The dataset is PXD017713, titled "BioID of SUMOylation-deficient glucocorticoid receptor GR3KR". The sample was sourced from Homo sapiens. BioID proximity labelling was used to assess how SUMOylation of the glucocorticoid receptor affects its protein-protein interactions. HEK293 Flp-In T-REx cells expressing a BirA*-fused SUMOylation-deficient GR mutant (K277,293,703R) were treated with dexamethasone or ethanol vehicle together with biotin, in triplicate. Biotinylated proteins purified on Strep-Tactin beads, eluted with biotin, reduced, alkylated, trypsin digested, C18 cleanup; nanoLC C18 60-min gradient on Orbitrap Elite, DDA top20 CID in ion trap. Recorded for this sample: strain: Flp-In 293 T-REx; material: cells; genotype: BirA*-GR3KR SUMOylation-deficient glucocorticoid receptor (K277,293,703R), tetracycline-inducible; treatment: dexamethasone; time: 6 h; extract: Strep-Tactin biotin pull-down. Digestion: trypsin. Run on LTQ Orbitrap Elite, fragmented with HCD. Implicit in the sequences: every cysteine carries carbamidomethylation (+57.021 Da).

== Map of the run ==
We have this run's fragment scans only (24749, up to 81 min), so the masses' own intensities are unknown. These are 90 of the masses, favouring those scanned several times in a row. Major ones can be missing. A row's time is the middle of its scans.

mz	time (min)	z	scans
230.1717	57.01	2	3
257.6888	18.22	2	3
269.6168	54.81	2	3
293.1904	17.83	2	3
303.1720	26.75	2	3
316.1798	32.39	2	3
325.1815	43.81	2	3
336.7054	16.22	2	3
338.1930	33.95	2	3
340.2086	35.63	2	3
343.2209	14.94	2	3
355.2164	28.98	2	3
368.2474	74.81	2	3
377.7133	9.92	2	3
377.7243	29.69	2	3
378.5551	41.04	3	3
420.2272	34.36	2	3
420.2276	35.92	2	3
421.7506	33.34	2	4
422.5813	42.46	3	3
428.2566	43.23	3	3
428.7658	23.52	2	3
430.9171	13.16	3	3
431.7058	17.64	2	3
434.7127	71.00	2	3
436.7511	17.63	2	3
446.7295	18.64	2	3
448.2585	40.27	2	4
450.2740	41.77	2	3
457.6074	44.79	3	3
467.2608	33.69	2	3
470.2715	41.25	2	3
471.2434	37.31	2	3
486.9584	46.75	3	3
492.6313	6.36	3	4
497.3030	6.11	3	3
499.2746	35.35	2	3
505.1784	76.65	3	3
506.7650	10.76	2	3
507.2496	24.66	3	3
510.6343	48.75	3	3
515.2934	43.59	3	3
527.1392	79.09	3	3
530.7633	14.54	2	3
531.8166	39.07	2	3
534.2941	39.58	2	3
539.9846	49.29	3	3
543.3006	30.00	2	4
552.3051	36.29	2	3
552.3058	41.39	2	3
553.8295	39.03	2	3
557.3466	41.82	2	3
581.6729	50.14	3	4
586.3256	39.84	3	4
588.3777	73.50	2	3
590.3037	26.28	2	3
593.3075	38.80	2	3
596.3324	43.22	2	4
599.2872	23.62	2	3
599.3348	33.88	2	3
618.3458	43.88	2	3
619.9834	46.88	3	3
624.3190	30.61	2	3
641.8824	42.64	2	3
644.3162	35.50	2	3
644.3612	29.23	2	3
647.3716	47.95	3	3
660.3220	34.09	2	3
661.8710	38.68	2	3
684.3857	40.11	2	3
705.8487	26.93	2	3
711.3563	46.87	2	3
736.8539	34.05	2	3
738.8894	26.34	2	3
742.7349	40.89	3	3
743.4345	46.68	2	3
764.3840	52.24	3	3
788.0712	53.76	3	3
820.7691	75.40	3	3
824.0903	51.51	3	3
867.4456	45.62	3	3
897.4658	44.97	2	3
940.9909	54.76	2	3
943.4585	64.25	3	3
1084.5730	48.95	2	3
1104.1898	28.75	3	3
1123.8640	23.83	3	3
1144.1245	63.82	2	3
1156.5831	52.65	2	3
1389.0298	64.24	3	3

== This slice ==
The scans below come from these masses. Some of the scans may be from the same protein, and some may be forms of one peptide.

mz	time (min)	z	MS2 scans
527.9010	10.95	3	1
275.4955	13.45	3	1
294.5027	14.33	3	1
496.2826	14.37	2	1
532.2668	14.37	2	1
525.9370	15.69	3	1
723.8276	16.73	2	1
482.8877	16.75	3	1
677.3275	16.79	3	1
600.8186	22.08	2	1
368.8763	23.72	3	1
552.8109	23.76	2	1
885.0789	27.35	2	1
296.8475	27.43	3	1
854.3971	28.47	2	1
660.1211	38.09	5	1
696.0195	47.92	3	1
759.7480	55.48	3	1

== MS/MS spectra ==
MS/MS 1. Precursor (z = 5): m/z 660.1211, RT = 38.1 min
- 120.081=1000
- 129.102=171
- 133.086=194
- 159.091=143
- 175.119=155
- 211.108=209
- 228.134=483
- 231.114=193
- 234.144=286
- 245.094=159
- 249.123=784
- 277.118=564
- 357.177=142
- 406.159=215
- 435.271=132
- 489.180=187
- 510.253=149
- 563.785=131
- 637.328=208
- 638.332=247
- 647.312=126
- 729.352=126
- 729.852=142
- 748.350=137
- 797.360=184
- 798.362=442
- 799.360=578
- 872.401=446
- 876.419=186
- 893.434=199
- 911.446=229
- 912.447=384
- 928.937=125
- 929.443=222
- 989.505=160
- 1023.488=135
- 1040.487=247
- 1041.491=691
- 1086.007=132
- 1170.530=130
Interpreted peaks:
120.08	Imm-F
249.12	internal EF-CO
277.12	internal EF
228.13	b2
872.40	y16++
234.14	y2
929.44	b25+++
211.11	b2-NH3
893.43	y24+++
876.42	y7
129.10	y1-H2O
989.51	y8
510.25	y4
159.09	Imm-W
357.18	b3
729.85	y12++ iso1
748.35	y6
1023.49	y27+++
1086.01	y19++
563.79	y9++
729.35	y12++
647.31	y5
928.94	y17++
Putative peptide: VQEFNSGLLHWQLGGGDTTEHIQTHFESK isolated at M+1
Confidence: fairly high
Next best: none

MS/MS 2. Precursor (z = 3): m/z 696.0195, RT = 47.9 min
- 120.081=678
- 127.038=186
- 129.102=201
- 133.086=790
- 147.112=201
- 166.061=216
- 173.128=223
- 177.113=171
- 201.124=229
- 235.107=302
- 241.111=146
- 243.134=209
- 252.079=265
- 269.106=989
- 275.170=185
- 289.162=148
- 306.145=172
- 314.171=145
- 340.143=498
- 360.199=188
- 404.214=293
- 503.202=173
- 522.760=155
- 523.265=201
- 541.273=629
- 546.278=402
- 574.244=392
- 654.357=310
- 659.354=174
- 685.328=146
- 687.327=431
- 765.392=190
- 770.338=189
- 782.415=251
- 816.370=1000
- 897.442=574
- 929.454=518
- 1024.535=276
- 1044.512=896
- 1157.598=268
Interpreted peaks:
816.37	b7
269.11	b2
1044.51	y9
120.08	Imm-F
541.27	y5
897.44	y8
929.45	b8
340.14	b3
687.33	b6
574.24	b5
654.36	y6
235.11	internal AY
404.21	y4
1024.54	b9-H2O
1157.60	y10
782.42	y7
201.12	y2-NH3
243.13	internal LE
147.11	y1
523.27	y5-H2O
129.10	y1-H2O
765.39	y7-NH3
275.17	y3
503.20	b4
306.15	internal AYA
522.76	y9++
241.11	a2
314.17	internal ALE
Putative peptide: MHAYALELLFDQLHEGAK
Confidence: high
Next best: none

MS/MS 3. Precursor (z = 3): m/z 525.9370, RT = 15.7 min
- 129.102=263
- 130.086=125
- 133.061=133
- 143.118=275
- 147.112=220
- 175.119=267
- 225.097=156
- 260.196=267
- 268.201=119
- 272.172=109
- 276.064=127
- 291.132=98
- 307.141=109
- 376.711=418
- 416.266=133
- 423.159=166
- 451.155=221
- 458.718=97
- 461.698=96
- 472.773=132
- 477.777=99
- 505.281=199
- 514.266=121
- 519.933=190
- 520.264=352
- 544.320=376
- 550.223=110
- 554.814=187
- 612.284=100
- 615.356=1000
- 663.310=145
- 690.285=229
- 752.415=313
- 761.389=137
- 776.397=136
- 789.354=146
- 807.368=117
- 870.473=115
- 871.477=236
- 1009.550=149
Interpreted peaks:
615.36	y5
376.71	y6++
544.32	y4
520.26	prec-NH3+++
752.42	y6
175.12	y1
451.16	b4-NH3
505.28	y9++
519.93	prec-H2O+++
554.81	y10++
225.10	internal SH
1009.55	y9
807.37	b8-NH3
550.22	b5-NH3
Putative peptide: QDSHVGTVHAQLQR
Confidence: high
Next best: none

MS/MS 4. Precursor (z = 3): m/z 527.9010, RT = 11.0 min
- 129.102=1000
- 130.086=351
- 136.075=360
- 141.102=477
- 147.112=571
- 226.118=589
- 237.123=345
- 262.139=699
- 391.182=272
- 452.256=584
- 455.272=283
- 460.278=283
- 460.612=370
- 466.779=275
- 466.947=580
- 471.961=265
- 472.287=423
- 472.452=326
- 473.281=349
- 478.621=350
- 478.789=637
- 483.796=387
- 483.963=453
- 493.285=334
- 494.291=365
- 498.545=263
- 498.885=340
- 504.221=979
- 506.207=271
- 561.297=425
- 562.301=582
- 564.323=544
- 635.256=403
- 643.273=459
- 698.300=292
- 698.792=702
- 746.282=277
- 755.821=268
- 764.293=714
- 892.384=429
Interpreted peaks:
129.10	y1-H2O
504.22	y12+++
764.29	y6
698.79	y11-NH3++
262.14	y2
147.11	y1
141.10	a2
643.27	y10++
892.38	y7
635.26	y5
136.08	Imm-Y
130.09	y1-NH3
698.30	y11-H2O++
746.28	y6-H2O
391.18	y3
506.21	y4
755.82	y12++
Putative peptide: APQTYEKEEDEDK
Confidence: high
Next best: none

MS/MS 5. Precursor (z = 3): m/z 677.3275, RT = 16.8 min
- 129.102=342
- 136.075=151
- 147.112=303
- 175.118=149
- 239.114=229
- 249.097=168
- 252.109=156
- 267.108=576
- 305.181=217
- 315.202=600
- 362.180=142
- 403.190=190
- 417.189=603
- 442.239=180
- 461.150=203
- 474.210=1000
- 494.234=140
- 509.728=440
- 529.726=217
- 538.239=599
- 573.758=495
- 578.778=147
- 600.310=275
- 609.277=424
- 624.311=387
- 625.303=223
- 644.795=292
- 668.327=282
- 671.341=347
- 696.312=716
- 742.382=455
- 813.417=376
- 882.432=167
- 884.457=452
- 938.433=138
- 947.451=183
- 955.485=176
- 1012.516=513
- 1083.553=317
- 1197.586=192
Interpreted peaks:
474.21	b8++
696.31	b6
417.19	b7++
538.24	b10++
267.11	b2
1012.52	y12
573.76	b11++
742.38	y8
884.46	y10
509.73	b9++
609.28	b12++
813.42	y9
671.34	y7
129.10	y1-H2O
1083.55	y13
147.11	y1
644.80	b13++
600.31	y6
239.11	a2
305.18	y3
529.73	b10-NH3++
1197.59	y14
442.24	y4
955.49	y11
249.10	b2-H2O
882.43	y19++
252.11	internal HN
362.18	b3-H2O
494.23	b4
938.43	y20-NH3++
Putative peptide: HELNMAHNAGAAAAAGTHSAK
Confidence: high
Next best: none

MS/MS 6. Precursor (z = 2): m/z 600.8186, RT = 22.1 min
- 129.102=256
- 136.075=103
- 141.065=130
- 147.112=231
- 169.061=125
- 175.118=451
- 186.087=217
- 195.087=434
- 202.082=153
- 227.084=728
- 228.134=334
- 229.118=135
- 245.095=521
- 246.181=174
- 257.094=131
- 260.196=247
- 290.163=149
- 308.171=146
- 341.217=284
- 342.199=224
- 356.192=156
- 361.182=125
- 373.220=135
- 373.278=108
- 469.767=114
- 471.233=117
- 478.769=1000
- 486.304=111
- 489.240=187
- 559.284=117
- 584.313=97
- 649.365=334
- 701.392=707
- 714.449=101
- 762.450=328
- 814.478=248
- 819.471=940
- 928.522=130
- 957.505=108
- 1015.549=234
Interpreted peaks:
701.39	y6
175.12	y1
341.22	internal VLQ
814.48	y7
1015.55	y9
186.09	b2
489.24	y4
928.52	y8
361.18	y3
169.06	b2-NH3
471.23	y4-H2O
584.31	y5-H2O
Putative peptide: ANSNLVLQADR
Confidence: high
Next best: none

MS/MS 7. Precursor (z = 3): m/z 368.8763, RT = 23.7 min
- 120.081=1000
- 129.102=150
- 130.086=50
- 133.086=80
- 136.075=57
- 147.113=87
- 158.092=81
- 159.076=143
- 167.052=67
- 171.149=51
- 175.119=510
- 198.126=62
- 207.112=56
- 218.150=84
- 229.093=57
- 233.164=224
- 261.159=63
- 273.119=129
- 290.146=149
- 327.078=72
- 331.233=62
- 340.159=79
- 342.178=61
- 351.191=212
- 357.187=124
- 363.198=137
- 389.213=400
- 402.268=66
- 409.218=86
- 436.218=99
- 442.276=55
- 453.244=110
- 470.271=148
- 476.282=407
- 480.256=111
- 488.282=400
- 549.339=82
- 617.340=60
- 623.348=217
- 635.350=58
Interpreted peaks:
120.08	Imm-F
175.12	y1
389.21	y3
488.28	y4
233.16	internal LF-CO
290.15	y2
470.27	b4
363.20	prec-NH3+++
273.12	y2-NH3
357.19	b3
453.24	b4-NH3
158.09	y1-NH3
340.16	b3-NH3
261.16	internal LF
342.18	internal NNL
617.34	b5
635.35	y5
229.09	internal NN
442.28	a4
Putative peptide: KNNLFVVDR
Confidence: high
Next best: none

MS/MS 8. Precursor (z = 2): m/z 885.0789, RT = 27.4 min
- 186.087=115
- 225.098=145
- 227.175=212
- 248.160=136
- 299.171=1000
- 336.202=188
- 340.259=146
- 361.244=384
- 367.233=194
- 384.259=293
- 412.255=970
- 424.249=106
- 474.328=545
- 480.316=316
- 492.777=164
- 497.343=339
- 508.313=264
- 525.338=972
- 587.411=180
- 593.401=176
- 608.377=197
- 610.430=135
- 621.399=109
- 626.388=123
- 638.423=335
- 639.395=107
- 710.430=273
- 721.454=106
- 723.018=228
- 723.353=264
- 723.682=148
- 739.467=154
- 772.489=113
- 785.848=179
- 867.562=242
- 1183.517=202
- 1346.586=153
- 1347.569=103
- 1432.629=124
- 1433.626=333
Interpreted peaks: -
Putative peptide: none found

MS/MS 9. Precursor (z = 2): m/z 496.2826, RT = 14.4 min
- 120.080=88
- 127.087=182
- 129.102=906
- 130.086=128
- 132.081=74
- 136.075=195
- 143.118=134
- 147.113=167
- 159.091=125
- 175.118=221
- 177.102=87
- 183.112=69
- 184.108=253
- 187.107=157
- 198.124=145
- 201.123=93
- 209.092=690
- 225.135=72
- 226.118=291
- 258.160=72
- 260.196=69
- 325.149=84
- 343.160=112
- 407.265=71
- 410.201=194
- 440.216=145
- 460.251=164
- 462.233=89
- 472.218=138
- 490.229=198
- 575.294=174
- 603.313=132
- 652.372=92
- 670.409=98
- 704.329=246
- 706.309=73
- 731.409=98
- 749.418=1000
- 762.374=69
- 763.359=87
Interpreted peaks:
749.42	y7
129.10	y1-H2O
226.12	b2-NH3
490.23	internal PSGTF
410.20	b4-NH3
147.11	y1
603.31	internal PSGTFI
130.09	y1-NH3
343.16	internal PSGT
731.41	y7-H2O
120.08	Imm-F
225.14	b2-H2O
407.27	y3
260.20	y2
Putative peptide: NKPSGTFIK
Confidence: high
Next best: none

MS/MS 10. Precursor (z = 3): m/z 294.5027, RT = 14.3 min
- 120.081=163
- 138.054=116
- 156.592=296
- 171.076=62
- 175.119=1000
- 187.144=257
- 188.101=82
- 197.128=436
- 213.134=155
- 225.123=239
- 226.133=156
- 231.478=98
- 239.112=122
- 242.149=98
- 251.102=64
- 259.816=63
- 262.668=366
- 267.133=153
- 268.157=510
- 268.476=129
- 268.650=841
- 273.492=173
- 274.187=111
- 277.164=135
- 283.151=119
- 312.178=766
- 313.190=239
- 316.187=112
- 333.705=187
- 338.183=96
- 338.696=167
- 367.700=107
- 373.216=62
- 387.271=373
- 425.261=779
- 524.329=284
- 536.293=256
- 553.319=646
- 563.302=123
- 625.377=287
Interpreted peaks:
175.12	y1
268.65	y4-NH3++
425.26	y3
312.18	y2
553.32	y4
156.59	y2++
536.29	y4-NH3
333.71	y5++
213.13	y3++
277.16	y4++
242.15	internal LQ
188.10	a2
Putative peptide: NTLQLHR
Confidence: high
Next best: none

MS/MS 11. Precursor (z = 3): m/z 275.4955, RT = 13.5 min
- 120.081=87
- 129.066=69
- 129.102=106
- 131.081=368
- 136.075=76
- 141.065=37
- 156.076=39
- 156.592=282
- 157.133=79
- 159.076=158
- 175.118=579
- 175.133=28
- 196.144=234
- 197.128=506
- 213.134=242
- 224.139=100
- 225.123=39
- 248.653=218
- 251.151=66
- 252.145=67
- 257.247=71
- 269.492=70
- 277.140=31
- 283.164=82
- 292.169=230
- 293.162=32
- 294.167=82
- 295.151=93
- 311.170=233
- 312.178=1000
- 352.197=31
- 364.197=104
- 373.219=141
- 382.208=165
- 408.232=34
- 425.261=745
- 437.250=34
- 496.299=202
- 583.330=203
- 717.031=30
Interpreted peaks:
312.18	y2
425.26	y3
175.12	y1
131.08	internal SA-CO
156.59	y2++
213.13	y3++
311.17	b3-H2O
292.17	y5++
248.65	y4++
583.33	y5
496.30	y4
382.21	b4-H2O
159.08	internal SA
224.14	b2-H2O
295.15	y2-NH3
294.17	y2-H2O
283.16	y5-H2O++
269.49	prec-H2O+++
251.15	internal LH
225.12	b2-NH3
141.07	internal SA-H2O
408.23	y3-NH3
Putative peptide: QLSALHR
Confidence: high
Next best: none

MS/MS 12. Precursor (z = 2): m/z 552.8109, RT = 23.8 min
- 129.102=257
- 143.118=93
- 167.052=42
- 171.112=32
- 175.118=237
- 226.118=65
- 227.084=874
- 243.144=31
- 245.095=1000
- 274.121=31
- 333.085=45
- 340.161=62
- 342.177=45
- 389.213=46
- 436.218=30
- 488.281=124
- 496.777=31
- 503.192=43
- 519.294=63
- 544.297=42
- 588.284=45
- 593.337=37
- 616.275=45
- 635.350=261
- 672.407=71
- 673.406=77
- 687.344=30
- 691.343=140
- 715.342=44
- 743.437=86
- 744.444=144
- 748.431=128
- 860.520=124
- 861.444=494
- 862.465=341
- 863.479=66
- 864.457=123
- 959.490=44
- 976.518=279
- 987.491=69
The same neutral mass as scan 7, in a different charge state and at about the same time. The peaks in common include that scan's y1, y3, y4 and y5.
Interpreted peaks:
976.52	y8
635.35	y5
175.12	y1
748.43	y6
488.28	y4
226.12	b2-NH3
340.16	b3-NH3
389.21	y3
342.18	internal NNL
959.49	y8-NH3
544.30	prec-NH3++
243.14	b2
Putative peptide: KNNLFVVDR
Confidence: high
Next best: none

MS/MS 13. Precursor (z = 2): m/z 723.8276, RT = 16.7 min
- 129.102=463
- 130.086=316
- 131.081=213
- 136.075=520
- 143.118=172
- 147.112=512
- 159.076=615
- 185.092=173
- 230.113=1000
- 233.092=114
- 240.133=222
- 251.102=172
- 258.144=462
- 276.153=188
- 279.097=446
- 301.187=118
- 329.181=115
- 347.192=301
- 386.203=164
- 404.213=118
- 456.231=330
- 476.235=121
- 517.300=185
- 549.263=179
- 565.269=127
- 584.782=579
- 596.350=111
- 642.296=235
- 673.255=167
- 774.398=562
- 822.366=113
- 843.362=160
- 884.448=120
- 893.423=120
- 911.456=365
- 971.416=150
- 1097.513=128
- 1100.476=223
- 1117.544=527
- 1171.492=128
Interpreted peaks:
584.78	y11++
774.40	y7
136.08	Imm-Y
147.11	y1
129.10	y1-H2O
258.14	y2-H2O
279.10	b2
911.46	y8
456.23	y8++
130.09	y1-NH3
347.19	y3
642.30	y12++
276.15	y2
549.26	y10++
251.10	a2
673.26	b6
843.36	b8
971.42	b9
1097.51	y10
1171.49	b11
476.24	y4
329.18	y3-H2O
Putative peptide: YDAGEHGLQEAEK
Confidence: high
Next best: none

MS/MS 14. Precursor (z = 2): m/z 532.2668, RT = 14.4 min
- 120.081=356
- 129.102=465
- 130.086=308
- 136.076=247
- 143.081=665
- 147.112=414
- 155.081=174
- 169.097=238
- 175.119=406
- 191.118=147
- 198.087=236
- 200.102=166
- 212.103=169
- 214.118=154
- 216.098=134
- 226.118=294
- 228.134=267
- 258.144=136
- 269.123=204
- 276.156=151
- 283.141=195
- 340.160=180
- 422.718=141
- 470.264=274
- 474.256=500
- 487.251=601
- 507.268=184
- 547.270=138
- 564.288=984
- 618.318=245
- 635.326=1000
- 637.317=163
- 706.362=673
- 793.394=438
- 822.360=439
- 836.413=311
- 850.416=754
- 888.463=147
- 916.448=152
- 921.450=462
Interpreted peaks:
635.33	y6
564.29	y5
850.42	y9
706.36	y7
143.08	b2
921.45	y10
793.39	y8
175.12	y1
120.08	Imm-F
198.09	internal AGS-H2O
507.27	y4
340.16	b5-H2O
200.10	internal AAG
214.12	b3
216.10	internal AGS
Putative peptide: AAAGSAAGGFQR
Confidence: high
Next best: none

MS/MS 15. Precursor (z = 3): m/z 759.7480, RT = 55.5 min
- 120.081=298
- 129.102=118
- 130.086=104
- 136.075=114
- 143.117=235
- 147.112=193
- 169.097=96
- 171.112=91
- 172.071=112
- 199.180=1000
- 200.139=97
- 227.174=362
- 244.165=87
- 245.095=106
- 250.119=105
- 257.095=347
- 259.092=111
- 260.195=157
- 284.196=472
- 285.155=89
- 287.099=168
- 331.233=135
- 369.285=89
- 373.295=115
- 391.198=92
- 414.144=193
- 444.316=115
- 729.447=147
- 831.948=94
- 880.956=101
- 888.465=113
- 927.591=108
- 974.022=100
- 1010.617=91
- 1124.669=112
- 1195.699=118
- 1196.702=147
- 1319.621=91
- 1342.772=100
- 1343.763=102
Interpreted peaks: -
Putative peptide: none found

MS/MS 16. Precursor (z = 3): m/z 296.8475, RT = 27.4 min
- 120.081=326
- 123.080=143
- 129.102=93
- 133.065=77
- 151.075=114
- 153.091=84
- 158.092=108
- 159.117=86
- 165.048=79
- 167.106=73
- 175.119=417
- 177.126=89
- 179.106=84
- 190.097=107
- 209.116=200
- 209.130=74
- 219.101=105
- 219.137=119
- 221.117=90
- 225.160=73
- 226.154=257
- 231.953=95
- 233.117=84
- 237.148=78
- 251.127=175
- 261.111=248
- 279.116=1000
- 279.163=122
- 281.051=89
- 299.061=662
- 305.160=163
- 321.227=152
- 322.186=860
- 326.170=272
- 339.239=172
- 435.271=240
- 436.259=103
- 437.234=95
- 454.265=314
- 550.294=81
Interpreted peaks:
322.19	y2
175.12	y1
120.08	Imm-F
454.27	b4
326.17	internal PLD
226.15	b2
435.27	y3
339.24	b3
305.16	y2-NH3
321.23	b3-H2O
158.09	y1-NH3
436.26	b4-H2O
550.29	y4
209.13	b2-NH3
Putative peptide: KPLDLFR
Confidence: high
Next best: none

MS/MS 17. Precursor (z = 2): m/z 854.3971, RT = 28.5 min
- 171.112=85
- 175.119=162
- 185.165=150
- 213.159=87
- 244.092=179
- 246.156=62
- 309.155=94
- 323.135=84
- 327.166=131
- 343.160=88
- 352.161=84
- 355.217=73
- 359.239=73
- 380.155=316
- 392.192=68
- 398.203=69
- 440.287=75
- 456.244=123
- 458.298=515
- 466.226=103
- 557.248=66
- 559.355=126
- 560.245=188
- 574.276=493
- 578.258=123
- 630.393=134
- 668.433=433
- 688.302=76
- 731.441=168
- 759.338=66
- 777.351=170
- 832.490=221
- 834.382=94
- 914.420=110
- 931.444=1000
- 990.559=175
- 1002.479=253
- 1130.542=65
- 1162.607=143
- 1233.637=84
Interpreted peaks:
931.44	y8
574.28	y5
380.16	b5
1002.48	y9
560.25	b7-H2O
777.35	b9
175.12	y1
327.17	internal PTQ
578.26	b7
914.42	y8-NH3
466.23	y8++
309.16	internal PGGP
323.14	b4
352.16	a5
688.30	b8-H2O
398.20	internal PTQA
557.25	y5-NH3
759.34	b9-H2O
1130.54	y10
Putative peptide: [Gln->pyro-Glu]-QGPGGPTQAPPYPGMNR
Confidence: high
Next best: none

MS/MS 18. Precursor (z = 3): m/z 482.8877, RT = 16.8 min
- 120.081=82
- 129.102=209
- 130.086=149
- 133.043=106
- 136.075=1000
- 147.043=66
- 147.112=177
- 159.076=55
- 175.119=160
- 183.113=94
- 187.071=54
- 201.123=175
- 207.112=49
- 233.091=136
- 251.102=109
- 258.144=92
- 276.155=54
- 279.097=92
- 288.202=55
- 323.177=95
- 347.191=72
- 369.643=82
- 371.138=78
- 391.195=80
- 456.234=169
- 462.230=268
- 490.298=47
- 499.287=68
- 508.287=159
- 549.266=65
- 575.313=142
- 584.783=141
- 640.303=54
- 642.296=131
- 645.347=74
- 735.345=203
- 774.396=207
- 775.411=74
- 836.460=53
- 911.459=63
The same neutral mass as scan 13, at another charge and at about the same time. The peaks in common include scan 13's y2, y3, y7, y8, y8++, y10++, y11++ and y12++.
Interpreted peaks:
136.08	Imm-Y
129.10	y1-H2O
774.40	y7
147.11	y1
456.23	y8++
130.09	y1-NH3
584.78	y11++
642.30	y12++
251.10	a2
258.14	y2-H2O
279.10	b2
347.19	y3
549.27	y10++
911.46	y8
159.08	internal DA-CO
276.16	y2
187.07	internal DA
Putative peptide: YDAGEHGLQEAEK
Confidence: high
Next best: none

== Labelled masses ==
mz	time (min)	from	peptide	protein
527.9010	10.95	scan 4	APQTYEKEEDEDK	ARID1B
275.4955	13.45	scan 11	QLSALHR	RPL15
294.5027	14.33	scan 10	NTLQLHR	RPL15
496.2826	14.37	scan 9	NKPSGTFIK	ZNF326
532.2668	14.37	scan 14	AAAGSAAGGFQR	ARID1B
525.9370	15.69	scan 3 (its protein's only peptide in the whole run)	QDSHVGTVHAQLQR	HIVEP1 (rests on one peptide)
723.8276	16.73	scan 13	YDAGEHGLQEAEK	USP7
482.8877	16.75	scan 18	YDAGEHGLQEAEK	USP7
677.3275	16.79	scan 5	HELNMAHNAGAAAAAGTHSAK	ARID1B
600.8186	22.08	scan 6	ANSNLVLQADR	SNRNP200
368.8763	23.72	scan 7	KNNLFVVDR	ARID1B
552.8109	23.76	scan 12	KNNLFVVDR	ARID1B
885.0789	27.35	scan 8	no label	-
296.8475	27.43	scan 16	KPLDLFR	ARID1B
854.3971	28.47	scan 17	[Gln->pyro-Glu]-QGPGGPTQAPPYPGMNR	ARID1B
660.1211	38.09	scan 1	VQEFNSGLLHWQLGGGDTTEHIQTHFESK isolated at M+1	ARID1B
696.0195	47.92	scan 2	MHAYALELLFDQLHEGAK	PCMT1
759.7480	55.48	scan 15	no label	-

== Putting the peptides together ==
- Scans 1, 4, 5, 7, 12, 14, 16 and 17: 7 peptides of AT-rich interactive domain-containing protein 1B (ARID1B, Q8NFD5). These scans cover residues 80-100, 476-487, 1166-1172, 1549-1565, 1864-1872, 1879-1907 and 2061-2073 of its 2319 residues.
- Scans 10 and 11: 2 peptides of Large ribosomal subunit protein eL15 (RPL15, P61313). These scans cover residues 32-38 and 196-202 of its 204 residues.